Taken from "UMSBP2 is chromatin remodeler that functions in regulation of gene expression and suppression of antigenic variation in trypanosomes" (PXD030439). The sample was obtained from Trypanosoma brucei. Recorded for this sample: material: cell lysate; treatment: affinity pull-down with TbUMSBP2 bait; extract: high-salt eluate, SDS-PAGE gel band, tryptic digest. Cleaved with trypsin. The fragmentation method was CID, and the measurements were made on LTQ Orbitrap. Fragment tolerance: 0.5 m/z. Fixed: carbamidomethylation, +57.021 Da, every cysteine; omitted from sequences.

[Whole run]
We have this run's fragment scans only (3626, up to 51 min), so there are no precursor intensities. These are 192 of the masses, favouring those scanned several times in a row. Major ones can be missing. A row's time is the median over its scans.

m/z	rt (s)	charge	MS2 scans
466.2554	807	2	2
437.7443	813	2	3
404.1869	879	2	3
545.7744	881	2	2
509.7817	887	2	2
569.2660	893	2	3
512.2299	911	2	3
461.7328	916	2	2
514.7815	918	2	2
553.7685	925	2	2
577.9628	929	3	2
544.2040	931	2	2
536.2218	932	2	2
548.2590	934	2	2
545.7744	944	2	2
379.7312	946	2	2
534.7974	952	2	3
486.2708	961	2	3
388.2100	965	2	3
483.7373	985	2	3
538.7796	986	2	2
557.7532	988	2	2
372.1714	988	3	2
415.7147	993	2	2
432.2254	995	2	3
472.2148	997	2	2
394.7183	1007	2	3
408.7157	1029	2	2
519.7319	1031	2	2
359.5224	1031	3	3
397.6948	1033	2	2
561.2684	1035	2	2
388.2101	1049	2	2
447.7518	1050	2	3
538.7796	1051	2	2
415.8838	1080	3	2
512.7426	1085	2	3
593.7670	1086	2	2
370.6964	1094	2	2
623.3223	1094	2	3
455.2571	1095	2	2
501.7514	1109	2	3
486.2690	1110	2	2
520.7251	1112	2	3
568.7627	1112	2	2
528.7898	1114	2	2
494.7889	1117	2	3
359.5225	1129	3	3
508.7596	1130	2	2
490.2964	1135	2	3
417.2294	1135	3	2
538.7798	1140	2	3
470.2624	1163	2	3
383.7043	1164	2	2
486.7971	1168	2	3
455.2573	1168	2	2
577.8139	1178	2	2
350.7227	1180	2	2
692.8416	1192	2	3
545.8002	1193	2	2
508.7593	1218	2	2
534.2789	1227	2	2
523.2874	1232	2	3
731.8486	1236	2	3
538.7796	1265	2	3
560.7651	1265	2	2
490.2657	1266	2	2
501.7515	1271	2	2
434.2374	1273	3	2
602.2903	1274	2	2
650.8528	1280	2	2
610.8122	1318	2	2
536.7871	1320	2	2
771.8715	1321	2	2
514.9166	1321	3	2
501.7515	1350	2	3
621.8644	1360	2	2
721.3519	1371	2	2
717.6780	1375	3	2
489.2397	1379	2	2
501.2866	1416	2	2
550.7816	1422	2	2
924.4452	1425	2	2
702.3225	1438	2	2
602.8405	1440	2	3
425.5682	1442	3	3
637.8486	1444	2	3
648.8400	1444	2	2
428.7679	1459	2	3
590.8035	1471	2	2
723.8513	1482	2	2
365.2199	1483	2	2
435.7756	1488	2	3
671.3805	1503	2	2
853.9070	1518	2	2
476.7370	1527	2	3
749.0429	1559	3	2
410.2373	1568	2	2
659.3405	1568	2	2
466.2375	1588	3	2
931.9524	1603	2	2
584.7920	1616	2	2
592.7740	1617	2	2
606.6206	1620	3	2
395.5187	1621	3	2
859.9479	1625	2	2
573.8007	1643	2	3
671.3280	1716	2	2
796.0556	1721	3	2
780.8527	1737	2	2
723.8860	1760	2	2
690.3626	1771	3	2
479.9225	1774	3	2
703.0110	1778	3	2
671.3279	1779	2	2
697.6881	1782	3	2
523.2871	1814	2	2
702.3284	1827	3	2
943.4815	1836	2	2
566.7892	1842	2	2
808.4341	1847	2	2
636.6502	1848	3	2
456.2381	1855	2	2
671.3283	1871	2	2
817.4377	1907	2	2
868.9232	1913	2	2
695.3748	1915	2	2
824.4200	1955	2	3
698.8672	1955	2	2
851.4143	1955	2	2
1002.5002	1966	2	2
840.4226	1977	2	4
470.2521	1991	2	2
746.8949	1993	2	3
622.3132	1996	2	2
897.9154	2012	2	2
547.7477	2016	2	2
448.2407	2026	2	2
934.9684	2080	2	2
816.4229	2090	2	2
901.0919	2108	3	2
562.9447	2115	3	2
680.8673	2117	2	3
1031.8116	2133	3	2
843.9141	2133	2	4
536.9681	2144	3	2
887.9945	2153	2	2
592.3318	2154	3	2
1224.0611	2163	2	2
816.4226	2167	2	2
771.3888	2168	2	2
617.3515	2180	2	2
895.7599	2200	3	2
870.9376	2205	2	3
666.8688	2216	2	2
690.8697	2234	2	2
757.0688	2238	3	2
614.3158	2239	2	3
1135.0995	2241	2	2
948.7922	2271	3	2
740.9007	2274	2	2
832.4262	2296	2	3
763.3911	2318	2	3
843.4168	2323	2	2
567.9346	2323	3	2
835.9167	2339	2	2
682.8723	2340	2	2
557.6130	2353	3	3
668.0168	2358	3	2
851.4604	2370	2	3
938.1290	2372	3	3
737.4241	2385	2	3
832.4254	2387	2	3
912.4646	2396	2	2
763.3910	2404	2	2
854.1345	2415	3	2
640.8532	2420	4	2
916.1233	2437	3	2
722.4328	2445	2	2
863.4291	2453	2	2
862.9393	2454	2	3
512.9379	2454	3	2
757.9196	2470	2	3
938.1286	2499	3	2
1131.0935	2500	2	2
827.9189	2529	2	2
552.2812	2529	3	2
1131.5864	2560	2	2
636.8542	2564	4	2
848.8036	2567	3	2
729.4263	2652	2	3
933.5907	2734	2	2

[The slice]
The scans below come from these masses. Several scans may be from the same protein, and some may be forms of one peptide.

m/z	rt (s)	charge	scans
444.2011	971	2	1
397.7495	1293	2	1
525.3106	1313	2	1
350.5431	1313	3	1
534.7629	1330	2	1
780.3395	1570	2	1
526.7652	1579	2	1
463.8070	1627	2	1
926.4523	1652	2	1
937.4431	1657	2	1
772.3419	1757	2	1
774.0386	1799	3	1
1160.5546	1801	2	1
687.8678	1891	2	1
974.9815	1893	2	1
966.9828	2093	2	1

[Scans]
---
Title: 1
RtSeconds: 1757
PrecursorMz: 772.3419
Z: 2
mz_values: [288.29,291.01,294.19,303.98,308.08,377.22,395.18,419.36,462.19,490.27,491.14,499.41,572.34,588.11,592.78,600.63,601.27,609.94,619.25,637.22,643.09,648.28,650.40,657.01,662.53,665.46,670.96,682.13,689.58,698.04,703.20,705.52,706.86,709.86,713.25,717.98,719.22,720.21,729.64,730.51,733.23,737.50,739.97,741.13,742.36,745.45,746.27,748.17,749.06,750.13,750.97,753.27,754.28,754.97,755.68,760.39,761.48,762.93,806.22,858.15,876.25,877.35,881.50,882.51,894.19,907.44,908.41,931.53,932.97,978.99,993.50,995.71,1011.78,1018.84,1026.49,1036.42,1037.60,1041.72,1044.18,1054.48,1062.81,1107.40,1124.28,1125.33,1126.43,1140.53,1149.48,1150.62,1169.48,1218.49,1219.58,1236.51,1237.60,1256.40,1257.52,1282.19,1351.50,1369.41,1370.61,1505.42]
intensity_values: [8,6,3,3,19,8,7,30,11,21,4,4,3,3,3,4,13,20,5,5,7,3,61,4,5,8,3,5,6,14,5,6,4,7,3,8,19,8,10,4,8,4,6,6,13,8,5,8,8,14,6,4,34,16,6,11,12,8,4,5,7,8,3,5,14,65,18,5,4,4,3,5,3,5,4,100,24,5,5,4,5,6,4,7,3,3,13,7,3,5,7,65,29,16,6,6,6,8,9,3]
Best candidate: FCSIEEQCAMLR (99%)
Peak labels: 288.29 (y2+); 308.08 (b2+); 377.22 (b3-H2O+); 395.18 (b3+); 419.36 (y3+); 490.27 (y4+); 491.14 (y4+ 13C); 609.94 (y10-H2O++); 619.25 (b5-H2O+); 637.22 (b5+); 650.40 (y5+); 748.17 (b6-H2O+); 876.25 (b7-H2O+); 877.35 (b7-NH3+); 894.19 (b7+); 907.44 (y7+); 908.41 (y7+ 13C); 1036.42 (y8+); 1037.60 (y8+ 13C); 1054.48 (b8+); 1107.40 (b9-H2O+); 1125.33 (b9+); 1126.43 (b9+ 13C); 1149.48 (y9+); 1150.62 (y9+ 13C); 1218.49 (y10-H2O+); 1219.58 (y10-NH3+); 1236.51 (y10+); 1237.60 (y10+ 13C); 1256.40 (b10+); 1257.52 (b10+ 13C); 1351.50 (b11-H2O+); 1369.41 (b11+)

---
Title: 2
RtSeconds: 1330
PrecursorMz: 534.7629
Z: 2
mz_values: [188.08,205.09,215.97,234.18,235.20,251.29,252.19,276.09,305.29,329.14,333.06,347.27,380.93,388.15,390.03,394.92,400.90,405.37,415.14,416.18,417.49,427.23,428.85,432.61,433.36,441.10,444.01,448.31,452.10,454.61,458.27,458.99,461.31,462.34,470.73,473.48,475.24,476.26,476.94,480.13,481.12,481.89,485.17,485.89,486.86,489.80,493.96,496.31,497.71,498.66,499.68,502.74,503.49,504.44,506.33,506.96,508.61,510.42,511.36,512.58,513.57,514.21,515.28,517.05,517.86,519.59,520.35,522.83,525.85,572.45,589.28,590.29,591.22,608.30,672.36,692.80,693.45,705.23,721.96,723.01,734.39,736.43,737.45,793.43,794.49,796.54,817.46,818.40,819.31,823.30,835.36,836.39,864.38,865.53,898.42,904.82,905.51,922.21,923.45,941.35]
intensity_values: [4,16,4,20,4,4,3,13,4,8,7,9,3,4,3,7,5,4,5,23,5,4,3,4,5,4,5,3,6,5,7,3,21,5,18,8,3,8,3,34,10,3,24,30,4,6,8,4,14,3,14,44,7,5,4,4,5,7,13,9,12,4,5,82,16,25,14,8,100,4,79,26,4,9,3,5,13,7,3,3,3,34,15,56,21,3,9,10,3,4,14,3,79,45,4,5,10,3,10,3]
Best candidate: GM[+15.9949]AGFGANLSK (99%)
Peak labels: 205.09 (b2+); 234.18 (y2+); 276.09 (b3+); 333.06 (b4+); 347.27 (y3+); 461.31 (y4+); 480.13 (b5+); 481.12 (b5+ 13C); 515.28 (y5-NH3+); 525.85 (p-H2O++); 589.28 (y6+); 608.30 (b7+); 705.23 (b8-NH3+); 736.43 (y7+); 737.45 (y7+ 13C); 793.43 (y8+); 794.49 (y8+ 13C); 817.46 (b9-H2O+); 818.40 (b9-NH3+); 819.31 (b9-NH3+ 13C); 835.36 (b9+); 836.39 (b9+ 13C); 864.38 (y9+); 865.53 (y9+ 13C)

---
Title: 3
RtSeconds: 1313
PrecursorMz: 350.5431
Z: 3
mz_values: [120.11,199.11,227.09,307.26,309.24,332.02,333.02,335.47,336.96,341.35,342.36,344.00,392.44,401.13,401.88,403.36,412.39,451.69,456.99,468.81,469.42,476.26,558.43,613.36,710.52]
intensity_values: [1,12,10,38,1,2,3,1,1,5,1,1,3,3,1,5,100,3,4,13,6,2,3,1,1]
Best candidate: IILPHETAR (99%)
Peak labels: 199.11 (a2+); 227.09 (b2+); 307.26 (y5++); 412.39 (y7++); 468.81 (y8++); 476.26 (y4+); 613.36 (y5+)

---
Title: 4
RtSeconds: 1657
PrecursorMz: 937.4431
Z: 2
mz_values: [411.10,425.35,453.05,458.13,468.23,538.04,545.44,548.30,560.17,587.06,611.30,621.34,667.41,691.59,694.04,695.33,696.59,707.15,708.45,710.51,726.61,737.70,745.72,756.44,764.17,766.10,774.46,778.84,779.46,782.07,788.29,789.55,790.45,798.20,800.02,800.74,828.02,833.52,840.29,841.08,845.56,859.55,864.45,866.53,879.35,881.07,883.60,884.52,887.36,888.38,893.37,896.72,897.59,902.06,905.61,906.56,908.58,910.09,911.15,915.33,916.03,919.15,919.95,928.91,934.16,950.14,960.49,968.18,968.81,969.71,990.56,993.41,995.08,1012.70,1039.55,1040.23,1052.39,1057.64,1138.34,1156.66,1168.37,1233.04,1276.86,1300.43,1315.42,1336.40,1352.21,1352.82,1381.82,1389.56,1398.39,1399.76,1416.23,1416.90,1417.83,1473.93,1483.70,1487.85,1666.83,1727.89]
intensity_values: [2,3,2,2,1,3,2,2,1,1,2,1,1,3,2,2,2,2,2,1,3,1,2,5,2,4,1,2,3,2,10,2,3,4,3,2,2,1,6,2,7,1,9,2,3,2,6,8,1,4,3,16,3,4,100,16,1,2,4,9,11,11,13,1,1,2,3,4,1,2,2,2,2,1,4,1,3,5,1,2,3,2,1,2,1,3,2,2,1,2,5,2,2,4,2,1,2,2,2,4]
Best candidate: LADESTTVESLM[+15.9949]TPVDK + a sodium ion in place of a proton (+21.982 Da) (site open) (90%)
Peak labels: 788.29 (y14++); 845.56 (y15++); 906.56 (y8+); 1039.55 (y9-H2O+); 1057.64 (y9+); 1727.89 (b16+)

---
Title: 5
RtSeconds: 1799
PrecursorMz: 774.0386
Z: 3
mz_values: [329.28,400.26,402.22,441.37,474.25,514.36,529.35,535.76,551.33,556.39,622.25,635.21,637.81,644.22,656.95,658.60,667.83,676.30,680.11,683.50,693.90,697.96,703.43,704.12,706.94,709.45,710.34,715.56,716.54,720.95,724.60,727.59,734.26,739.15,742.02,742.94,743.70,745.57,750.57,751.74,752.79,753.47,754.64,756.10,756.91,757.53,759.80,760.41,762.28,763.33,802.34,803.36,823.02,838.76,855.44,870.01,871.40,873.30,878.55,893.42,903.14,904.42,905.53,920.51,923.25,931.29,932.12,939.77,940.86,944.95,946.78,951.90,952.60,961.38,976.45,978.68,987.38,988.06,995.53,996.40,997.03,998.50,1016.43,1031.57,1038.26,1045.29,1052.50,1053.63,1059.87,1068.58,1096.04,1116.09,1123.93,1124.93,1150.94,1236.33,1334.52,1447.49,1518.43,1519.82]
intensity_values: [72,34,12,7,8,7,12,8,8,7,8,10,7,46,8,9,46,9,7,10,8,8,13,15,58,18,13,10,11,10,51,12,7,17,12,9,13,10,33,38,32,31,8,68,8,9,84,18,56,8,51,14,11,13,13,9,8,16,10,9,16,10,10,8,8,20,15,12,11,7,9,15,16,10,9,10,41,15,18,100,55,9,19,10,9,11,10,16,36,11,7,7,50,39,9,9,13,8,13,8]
Best candidate: AIGAGADTVM[+15.9949]LGNM[+15.9949]LAGTDEAPGR (99%)
Peak labels: 329.28 (y3+); 400.26 (y4+); 441.37 (b6+); 529.35 (y5+); 556.39 (b7+); 644.22 (y6+); 667.83 (b14++); 709.45 (y14++); 724.60 (b15++); 756.10 (b9+); 756.91 (b9+ 13C); 759.80 (b16++); 802.34 (y8+); 803.36 (y8+ 13C); 838.76 (b18++); 855.44 (y9-H2O+); 873.30 (y9+); 951.90 (b20-H2O++); 961.38 (b20++); 987.38 (b21-H2O++); 996.40 (b21++); 998.50 (b11-H2O+); 1016.43 (b11+); 1045.29 (b22++); 1068.58 (y22++); 1116.09 (y23-H2O++); 1334.52 (b14+); 1447.49 (b15+)

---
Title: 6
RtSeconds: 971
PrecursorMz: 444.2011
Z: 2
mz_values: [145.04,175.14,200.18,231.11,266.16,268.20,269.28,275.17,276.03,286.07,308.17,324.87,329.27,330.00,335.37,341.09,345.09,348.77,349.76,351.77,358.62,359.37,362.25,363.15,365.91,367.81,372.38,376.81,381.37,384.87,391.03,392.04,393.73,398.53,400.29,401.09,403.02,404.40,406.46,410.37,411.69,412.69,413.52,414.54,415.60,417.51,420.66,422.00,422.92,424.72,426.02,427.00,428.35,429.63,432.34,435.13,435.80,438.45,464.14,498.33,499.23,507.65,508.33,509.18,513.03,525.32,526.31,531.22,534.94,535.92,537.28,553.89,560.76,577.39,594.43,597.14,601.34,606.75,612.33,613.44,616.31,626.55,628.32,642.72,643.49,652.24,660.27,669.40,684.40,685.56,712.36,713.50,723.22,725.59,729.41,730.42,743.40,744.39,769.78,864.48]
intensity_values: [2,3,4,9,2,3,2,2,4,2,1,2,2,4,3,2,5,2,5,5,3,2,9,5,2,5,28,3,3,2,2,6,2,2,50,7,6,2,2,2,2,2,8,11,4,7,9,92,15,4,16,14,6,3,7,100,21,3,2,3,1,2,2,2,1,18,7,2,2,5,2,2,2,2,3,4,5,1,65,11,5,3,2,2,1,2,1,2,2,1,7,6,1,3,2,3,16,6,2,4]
Best candidate: SGMSYSGAK (99%)
Peak labels: 145.04 (b2+); 200.18 (y2-H2O+); 362.25 (y4+); 372.38 (y7++); 435.13 (p-H2O++); 525.32 (y5+); 594.43 (y6-H2O+); 612.33 (y6+); 613.44 (y6+ 13C); 652.24 (b7-H2O+); 743.40 (y7+); 744.39 (y7+ 13C)

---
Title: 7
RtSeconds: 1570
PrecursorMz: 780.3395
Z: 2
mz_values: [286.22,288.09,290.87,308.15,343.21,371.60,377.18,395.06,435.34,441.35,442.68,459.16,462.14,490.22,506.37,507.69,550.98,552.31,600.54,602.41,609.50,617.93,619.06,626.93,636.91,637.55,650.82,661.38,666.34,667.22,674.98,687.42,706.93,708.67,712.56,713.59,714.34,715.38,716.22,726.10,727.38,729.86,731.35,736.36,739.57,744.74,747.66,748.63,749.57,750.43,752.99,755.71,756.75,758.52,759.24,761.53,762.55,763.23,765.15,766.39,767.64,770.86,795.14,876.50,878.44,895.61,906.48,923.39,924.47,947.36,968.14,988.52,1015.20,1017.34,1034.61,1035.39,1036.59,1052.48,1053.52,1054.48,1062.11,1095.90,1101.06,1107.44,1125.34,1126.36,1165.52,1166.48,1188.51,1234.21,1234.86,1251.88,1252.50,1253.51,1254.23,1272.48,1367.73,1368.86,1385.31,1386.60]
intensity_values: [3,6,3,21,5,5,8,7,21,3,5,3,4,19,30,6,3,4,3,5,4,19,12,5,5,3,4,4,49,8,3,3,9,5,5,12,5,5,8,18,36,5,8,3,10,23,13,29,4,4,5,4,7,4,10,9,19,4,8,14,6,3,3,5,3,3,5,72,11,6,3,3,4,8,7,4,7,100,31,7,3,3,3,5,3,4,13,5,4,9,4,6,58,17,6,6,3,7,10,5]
Against scan 1, this peptide measures about 16.00 Da heavier. Recurring here: that scan's b2+, b3+, b9+ and y2+. Shifted by that mass: that scan's b10+ to 1272.48, y3+ to 435.34, y4+ to 506.37, y5+ to 666.34, y7+ to 923.39.
Best candidate: FCSIEEQCAM[+15.9949]LR (99%)
Peak labels: 288.09 (y2+); 308.15 (b2+); 377.18 (b3-H2O+); 395.06 (b3+); 435.34 (y3+); 490.22 (b4-H2O+); 506.37 (y4+); 617.93 (y10-H2O++); 666.34 (y5+); 667.22 (y5+ 13C); 706.93 (y11++); 766.39 (b6+); 876.50 (b7-H2O+); 906.48 (y7-NH3+); 923.39 (y7+); 924.47 (y7+ 13C); 1052.48 (y8+); 1053.52 (y8+ 13C); 1107.44 (b9-H2O+); 1125.34 (b9+); 1165.52 (y9+); 1166.48 (y9+ 13C); 1252.50 (y10+); 1253.51 (y10+ 13C); 1272.48 (b10+)

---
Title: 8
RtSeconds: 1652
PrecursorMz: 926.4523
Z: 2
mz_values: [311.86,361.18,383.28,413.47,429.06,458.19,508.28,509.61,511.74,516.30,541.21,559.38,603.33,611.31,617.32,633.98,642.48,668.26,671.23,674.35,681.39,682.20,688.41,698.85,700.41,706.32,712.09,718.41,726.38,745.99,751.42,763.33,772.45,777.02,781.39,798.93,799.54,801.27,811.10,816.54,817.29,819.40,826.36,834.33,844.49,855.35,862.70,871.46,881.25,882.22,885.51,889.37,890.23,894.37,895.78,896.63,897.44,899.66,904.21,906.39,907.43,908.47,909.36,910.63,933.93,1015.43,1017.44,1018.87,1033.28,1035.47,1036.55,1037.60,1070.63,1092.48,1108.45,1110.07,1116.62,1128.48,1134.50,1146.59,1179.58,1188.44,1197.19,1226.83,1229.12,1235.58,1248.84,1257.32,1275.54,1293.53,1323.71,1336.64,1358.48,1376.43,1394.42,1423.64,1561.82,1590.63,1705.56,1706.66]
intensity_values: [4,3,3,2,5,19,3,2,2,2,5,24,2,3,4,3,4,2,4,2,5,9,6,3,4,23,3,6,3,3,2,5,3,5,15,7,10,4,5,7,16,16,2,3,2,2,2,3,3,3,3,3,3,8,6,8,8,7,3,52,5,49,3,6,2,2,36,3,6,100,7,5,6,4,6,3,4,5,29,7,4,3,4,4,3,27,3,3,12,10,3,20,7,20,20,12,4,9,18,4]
Relative to scan 4, the neutral mass is about 21.98 Da lighter. Recurring here: scan 4's y8+. Shifted by that mass, divided by the ion's charge: that scan's y9+ to 1035.47, y15++ to 834.33.
Best candidate: LADESTTVESLM[+15.9949]TPVDK (99%)
Peak labels: 361.18 (y3+); 429.06 (b4+); 458.19 (y4+); 516.30 (b5+); 541.21 (y5-H2O+); 559.38 (y5+); 617.32 (b6+); 706.32 (y6+); 718.41 (b7+); 801.27 (y7-H2O+); 817.29 (b8+); 819.40 (y7+); 834.33 (y15++); 889.37 (y8-NH3+); 906.39 (y8+); 907.43 (y8+ 13C); 1015.43 (b10-H2O+); 1017.44 (y9-H2O+); 1035.47 (y9+); 1036.55 (y9+ 13C); 1128.48 (b11-H2O+); 1134.50 (y10+); 1146.59 (b11+); 1235.58 (y11+); 1275.54 (b12-H2O+); 1293.53 (b12+); 1336.64 (y12+); 1376.43 (b13-H2O+); 1423.64 (y13+); 1590.63 (b15+)

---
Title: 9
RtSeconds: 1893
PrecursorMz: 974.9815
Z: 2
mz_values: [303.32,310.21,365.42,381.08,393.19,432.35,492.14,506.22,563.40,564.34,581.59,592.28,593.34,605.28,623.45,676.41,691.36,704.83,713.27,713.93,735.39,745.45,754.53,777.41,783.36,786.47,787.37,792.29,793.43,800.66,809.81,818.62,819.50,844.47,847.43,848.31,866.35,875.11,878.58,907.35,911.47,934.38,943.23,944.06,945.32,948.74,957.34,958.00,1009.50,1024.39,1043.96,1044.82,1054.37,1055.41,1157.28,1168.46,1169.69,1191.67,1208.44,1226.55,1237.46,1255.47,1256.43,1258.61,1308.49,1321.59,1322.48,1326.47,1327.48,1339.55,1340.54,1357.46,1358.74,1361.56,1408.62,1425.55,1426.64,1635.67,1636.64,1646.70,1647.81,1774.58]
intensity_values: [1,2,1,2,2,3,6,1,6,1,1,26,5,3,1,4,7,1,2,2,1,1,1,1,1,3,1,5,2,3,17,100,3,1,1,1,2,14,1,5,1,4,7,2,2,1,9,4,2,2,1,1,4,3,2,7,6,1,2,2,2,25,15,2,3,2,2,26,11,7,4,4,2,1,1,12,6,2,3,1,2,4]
Best candidate: LSIPIVASNM[+15.9949]DTVCEQR (99%)
Peak labels: 393.19 (b4-H2O+); 432.35 (y3+); 592.28 (y4+); 593.34 (y4+ 13C); 605.28 (b6-H2O+); 676.41 (b7-H2O+); 691.36 (y5+); 792.29 (y6+); 793.43 (y6+ 13C); 809.81 (y14-H2O++ or y14-NH3++); 818.62 (y14++); 875.11 (y15++); 907.35 (y7+); 1054.37 (y8+); 1055.41 (y8+ 13C); 1168.46 (y9+); 1255.47 (y10+); 1256.43 (y10+ 13C); 1258.61 (b12+); 1308.49 (y11-H2O+); 1326.47 (y11+); 1327.48 (y11+ 13C); 1339.55 (b13-H2O+); 1425.55 (y12+); 1426.64 (y12+ 13C); 1635.67 (y14+); 1646.70 (b15+)

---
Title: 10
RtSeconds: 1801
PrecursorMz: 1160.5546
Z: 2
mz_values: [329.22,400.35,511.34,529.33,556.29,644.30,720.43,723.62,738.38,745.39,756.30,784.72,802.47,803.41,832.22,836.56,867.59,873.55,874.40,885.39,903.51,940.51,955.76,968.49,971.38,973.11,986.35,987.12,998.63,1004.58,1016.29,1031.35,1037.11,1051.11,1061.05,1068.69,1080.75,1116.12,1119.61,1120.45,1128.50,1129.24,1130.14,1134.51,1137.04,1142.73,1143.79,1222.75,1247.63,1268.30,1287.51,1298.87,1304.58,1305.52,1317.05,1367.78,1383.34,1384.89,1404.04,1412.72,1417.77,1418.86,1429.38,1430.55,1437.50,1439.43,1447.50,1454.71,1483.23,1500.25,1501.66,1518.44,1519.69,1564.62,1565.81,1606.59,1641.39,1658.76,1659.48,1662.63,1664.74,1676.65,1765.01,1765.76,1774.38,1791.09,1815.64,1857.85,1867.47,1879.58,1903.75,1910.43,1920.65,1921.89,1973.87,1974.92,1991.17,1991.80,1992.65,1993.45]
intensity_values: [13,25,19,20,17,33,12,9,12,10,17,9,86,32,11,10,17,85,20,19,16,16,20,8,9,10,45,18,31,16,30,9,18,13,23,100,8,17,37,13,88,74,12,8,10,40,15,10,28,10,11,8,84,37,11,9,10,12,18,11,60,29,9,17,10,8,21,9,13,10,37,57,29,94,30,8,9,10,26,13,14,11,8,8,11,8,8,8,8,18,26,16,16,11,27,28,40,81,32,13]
Same neutral mass as scan 5, at another charge and at about the same time. Recurring here: scan 5's b15+, y3+, y4+, y5+, y6+, y8+, y9+ and y22++.
Best candidate: AIGAGADTVM[+15.9949]LGNM[+15.9949]LAGTDEAPGR (99%)
Peak labels: 329.22 (y3+); 400.35 (y4+); 511.34 (y5-H2O+); 529.33 (y5+); 556.29 (b7+); 644.30 (y6+); 738.38 (b9-H2O+); 745.39 (y7+); 756.30 (b9+); 802.47 (y8+); 803.41 (y8+ 13C); 873.55 (y9+); 874.40 (y9+ 13C); 885.39 (b10-H2O+); 903.51 (b10+); 940.51 (y18++); 968.49 (y10-H2O+); 986.35 (y10+); 998.63 (b11-H2O+); 1004.58 (y20++); 1016.29 (b11+); 1068.69 (y22++); 1247.63 (y12+); 1287.51 (y13-NH3+); 1304.58 (y13+); 1305.52 (y13+ 13C); 1417.77 (y14+); 1418.86 (y14+ 13C); 1447.50 (b15+); 1501.66 (b16-NH3+); 1564.62 (y15+); 1565.81 (y15+ 13C); 1658.76 (b18-H2O+); 1676.65 (b18+); 1765.01 (y17+); 1903.75 (b20-NH3+); 1973.87 (b21-H2O+); 1974.92 (b21-H2O+ 13C); 1991.80 (b21+); 1992.65 (b21+ 13C)

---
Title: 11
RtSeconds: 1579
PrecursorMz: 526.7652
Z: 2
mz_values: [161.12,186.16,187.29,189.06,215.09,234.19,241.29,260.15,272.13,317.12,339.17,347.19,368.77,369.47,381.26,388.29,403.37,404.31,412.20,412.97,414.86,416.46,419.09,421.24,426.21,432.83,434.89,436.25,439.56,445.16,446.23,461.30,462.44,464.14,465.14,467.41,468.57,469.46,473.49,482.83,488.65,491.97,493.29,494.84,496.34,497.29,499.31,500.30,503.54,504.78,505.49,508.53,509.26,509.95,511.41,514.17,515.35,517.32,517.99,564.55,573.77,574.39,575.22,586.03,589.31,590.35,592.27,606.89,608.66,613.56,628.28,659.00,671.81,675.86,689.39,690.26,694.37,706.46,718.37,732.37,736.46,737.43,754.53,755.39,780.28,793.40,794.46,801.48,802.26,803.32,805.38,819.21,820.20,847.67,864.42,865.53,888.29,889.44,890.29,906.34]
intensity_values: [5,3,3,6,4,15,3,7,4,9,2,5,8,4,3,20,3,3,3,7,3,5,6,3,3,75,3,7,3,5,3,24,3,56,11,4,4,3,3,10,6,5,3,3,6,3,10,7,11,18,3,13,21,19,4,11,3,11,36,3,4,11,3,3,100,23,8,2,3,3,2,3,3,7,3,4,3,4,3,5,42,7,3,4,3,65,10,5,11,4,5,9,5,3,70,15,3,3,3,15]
Compared with scan 2, the neutral mass is about 16.00 Da lighter. Recurring here: scan 2's y2+, y3+, y4+, y6+, y7+, y8+ and y9+. Moved by the same mass: scan 2's b2+ to 189.06, b3+ to 260.15, b4+ to 317.12, b5+ to 464.14, b7+ to 592.27.
Best candidate: GMAGFGANLSK (99%)
Peak labels: 161.12 (a2+); 189.06 (b2+); 234.19 (y2+); 260.15 (b3+); 317.12 (b4+); 347.19 (y3+); 368.77 (y7++); 388.29 (y8-H2O++); 432.83 (y9++); 461.30 (y4+); 462.44 (y4+ 13C); 464.14 (b5+); 465.14 (b5+ 13C); 517.99 (p-H2O++); 589.31 (y6+); 590.35 (y6+ 13C); 592.27 (b7+); 718.37 (y7-H2O+); 736.46 (y7+); 737.43 (y7+ 13C); 793.40 (y8+); 794.46 (y8+ 13C); 802.26 (b9-NH3+); 803.32 (b9-NH3+ 13C); 864.42 (y9+); 865.53 (y9+ 13C); 906.34 (b10+)

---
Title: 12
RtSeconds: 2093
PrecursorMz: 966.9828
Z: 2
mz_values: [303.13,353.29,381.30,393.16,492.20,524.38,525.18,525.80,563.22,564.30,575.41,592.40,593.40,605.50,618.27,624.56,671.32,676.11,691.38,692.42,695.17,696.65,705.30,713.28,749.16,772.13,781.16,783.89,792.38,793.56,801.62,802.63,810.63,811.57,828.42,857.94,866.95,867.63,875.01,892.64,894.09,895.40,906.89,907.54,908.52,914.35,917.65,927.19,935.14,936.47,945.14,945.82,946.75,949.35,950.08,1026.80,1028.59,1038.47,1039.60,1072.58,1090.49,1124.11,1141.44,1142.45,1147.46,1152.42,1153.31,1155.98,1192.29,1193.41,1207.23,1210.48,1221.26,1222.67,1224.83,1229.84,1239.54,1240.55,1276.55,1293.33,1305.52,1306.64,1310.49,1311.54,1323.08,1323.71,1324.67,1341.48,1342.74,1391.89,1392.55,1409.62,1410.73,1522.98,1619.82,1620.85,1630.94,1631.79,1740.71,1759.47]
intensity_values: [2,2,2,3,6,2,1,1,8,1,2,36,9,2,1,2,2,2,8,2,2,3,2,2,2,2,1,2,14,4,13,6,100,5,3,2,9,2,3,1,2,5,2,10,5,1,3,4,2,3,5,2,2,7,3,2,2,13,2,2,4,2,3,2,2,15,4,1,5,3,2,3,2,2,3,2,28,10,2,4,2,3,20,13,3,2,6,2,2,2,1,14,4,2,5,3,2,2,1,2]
Against scan 9, this peptide measures about 16.00 Da lighter. Recurring here: scan 9's y4+, y5+, y6+ and y7+. Moved by the same mass: scan 9's b15+ to 1630.94, y8+ to 1038.47, y9+ to 1152.42, y10+ to 1239.54, y11+ to 1310.49.
Best candidate: LSIPIVASNMDTVCEQR (99%)
Peak labels: 393.16 (b4-H2O+); 592.40 (y4+); 593.40 (y4+ 13C); 605.50 (b6-H2O+); 691.38 (y5+); 692.42 (y5+ 13C); 792.38 (y6+); 793.56 (y6+ 13C); 801.62 (y14-H2O++); 810.63 (y14++); 857.94 (y15-H2O++); 866.95 (y15++); 895.40 (b9+); 907.54 (y7+); 908.52 (y7+ 13C); 1038.47 (y8+); 1039.60 (y8+ 13C); 1152.42 (y9+); 1153.31 (y9+ 13C); 1239.54 (y10+); 1240.55 (y10+ 13C); 1310.49 (y11+); 1311.54 (y11+ 13C); 1323.71 (b13-H2O+); 1324.67 (b13-NH3+); 1409.62 (y12+); 1410.73 (y12+ 13C); 1619.82 (y14+); 1620.85 (y14+ 13C); 1630.94 (b15+); 1631.79 (b15+ 13C)

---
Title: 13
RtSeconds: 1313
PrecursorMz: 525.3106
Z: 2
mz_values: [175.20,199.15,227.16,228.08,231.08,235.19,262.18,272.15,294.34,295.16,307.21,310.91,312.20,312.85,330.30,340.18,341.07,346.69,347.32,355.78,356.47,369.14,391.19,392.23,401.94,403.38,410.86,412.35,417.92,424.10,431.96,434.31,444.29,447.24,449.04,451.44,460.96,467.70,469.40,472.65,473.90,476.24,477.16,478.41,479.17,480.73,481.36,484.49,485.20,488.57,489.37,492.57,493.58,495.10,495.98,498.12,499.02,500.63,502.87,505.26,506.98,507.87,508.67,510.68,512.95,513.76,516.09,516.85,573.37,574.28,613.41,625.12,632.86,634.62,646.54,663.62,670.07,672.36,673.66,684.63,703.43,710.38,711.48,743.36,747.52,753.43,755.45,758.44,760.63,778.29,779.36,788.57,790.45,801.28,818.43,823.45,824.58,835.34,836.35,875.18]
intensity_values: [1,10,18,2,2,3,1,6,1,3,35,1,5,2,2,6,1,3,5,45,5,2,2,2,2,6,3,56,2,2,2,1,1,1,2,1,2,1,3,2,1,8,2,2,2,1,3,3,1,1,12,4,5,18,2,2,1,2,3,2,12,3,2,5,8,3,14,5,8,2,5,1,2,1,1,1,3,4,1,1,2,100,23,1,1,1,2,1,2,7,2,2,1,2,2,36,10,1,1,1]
The same neutral mass as scan 3, in a different charge state and at about the same time. Shared peaks include scan 3's b2+, y4+, y5+, y5++ and y7++.
Best candidate: IILPHETAR (99%)
Peak labels: 199.15 (a2+); 227.16 (b2+); 307.21 (y5++); 312.20 (a3+); 340.18 (b3+); 355.78 (y6++); 412.35 (y7++); 476.24 (y4+); 477.16 (y4+ 13C); 516.09 (p-H2O++); 613.41 (y5+); 710.38 (y6+); 711.48 (y6+ 13C); 823.45 (y7+); 824.58 (y7+ 13C)

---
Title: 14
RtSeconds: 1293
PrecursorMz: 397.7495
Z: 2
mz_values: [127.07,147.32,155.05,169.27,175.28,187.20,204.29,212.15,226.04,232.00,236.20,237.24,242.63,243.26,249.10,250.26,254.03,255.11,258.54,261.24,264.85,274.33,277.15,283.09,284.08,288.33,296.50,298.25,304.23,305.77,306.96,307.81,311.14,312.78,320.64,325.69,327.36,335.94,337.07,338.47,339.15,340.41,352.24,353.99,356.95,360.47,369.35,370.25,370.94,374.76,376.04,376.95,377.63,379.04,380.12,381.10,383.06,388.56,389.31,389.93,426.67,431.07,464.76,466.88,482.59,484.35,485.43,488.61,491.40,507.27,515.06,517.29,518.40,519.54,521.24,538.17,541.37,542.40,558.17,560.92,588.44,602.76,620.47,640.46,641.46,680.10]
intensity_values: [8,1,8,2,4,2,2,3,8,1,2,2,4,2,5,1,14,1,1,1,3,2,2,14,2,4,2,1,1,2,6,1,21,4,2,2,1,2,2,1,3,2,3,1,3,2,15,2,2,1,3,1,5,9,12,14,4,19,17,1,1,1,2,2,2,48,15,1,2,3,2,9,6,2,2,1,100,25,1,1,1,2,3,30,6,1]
Best candidate: GPVGPIVR (99%)
Peak labels: 127.07 (a2+); 155.05 (b2+); 236.20 (b3-H2O+); 242.63 (y4++); 254.03 (b3+); 311.14 (b4+); 369.35 (y7++ or y3-H2O+); 388.56 (p-H2O++); 484.35 (y4+); 485.43 (y4+ 13C); 541.37 (y5+); 542.40 (y5+ 13C); 620.47 (b7+); 640.46 (y6+); 641.46 (y6+ 13C)

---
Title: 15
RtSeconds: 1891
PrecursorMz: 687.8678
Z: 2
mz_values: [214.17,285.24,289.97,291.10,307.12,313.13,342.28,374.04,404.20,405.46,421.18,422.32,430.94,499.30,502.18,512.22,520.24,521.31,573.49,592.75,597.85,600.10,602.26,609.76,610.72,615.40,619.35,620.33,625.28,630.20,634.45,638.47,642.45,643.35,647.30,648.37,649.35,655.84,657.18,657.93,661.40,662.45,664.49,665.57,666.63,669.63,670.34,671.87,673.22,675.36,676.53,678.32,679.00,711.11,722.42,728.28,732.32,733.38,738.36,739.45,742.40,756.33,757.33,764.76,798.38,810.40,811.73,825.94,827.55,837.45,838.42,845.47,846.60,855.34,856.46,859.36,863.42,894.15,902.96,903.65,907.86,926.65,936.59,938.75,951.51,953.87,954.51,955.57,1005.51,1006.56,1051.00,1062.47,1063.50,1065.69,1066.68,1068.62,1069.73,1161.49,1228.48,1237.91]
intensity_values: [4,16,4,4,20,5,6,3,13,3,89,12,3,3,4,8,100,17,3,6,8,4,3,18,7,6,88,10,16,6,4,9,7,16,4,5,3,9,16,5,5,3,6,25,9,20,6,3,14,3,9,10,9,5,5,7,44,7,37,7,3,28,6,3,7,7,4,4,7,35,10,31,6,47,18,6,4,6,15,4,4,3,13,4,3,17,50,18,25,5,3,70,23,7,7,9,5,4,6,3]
Best candidate: VGGVGCLLVVNCK (99%)
Peak labels: 214.17 (b3+); 285.24 (a4+); 307.12 (y2+); 313.13 (b4+); 342.28 (a5+); 404.20 (y3-NH3+); 421.18 (y3+); 422.32 (y3+ 13C); 512.22 (b6-H2O+); 520.24 (y4+); 521.31 (y4+ 13C); 602.26 (y5-NH3+); 609.76 (y11++); 619.35 (y5+); 620.33 (y5+ 13C); 625.28 (b7-H2O+); 638.47 (y12++); 643.35 (b7+); 679.00 (p-H2O++); 732.32 (y6+); 733.38 (y6+ 13C); 738.36 (b8-H2O+); 739.45 (b8-H2O+ 13C); 756.33 (b8+); 757.33 (b8+ 13C); 837.45 (b9-H2O+); 838.42 (b9-H2O+ 13C); 845.47 (y7+); 846.60 (y7+ 13C); 855.34 (b9+); 856.46 (b9+ 13C); 936.59 (b10-H2O+); 954.51 (b10+); 955.57 (b10+ 13C); 1005.51 (y8+); 1006.56 (y8+ 13C); 1062.47 (y9+); 1063.50 (y9+ 13C); 1068.62 (b11+); 1069.73 (b11+ 13C); 1161.49 (y10+)

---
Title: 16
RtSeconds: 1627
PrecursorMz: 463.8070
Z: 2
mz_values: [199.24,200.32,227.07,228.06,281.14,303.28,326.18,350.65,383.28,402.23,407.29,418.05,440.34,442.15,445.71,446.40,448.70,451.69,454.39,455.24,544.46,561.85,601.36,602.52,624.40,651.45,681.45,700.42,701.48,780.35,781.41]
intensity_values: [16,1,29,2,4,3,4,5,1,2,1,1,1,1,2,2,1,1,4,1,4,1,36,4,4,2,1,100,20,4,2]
Best candidate: LLVGAAVGVK (99%)
Peak labels: 199.24 (a2+); 227.07 (b2+); 303.28 (y3+); 326.18 (b3+); 350.65 (y8++); 454.39 (b5+); 455.24 (b5+ 13C); 544.46 (y6+); 601.36 (y7+); 602.52 (y7+ 13C); 624.40 (b7+); 700.42 (y8+); 701.48 (y8+ 13C); 780.35 (b9+); 781.41 (b9+ 13C)

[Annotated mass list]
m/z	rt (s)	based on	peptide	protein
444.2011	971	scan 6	SGMSYSGAK	Tb05.1P6.110
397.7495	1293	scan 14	GPVGPIVR	Tb05.1P6.110
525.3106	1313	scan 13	IILPHETAR	Tb05.1P6.110
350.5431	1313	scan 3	IILPHETAR	Tb05.1P6.110
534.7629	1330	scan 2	GM[+15.9949]AGFGANLSK	Tb05.1P6.110
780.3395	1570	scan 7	FCSIEEQCAM[+15.9949]LR	Tb05.1P6.110
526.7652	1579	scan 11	GMAGFGANLSK	Tb05.1P6.110
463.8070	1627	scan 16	LLVGAAVGVK	Tb05.1P6.110
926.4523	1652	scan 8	LADESTTVESLM[+15.9949]TPVDK	Tb05.1P6.110
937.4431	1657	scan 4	LADESTTVESLM[+15.9949]TPVDK, carrying a sodium ion in place of a proton (+21.982 Da) at an undetermined site	Tb05.1P6.110
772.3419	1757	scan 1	FCSIEEQCAMLR	Tb05.1P6.110
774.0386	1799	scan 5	AIGAGADTVM[+15.9949]LGNM[+15.9949]LAGTDEAPGR	Tb05.1P6.110
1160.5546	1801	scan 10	AIGAGADTVM[+15.9949]LGNM[+15.9949]LAGTDEAPGR	Tb05.1P6.110
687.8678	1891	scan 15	VGGVGCLLVVNCK	Tb05.1P6.110
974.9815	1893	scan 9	LSIPIVASNM[+15.9949]DTVCEQR	Tb05.1P6.110
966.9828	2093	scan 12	LSIPIVASNMDTVCEQR	Tb05.1P6.110

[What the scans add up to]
- Scans 1, 2, 3, 4, 5, 6, 7, 8, 9, 10, 11, 12, 13, 14, 15 and 16: 10 peptides of Inosine-5'-monophosphate dehydrogenase (Tb05.1P6.110, Q57ZS7). These scans cover residues 45-61, 78-89, 104-112, 124-136, 152-168, 229-238, 363-386, 400-410, 438-445 and 453-461 of its 491 residues.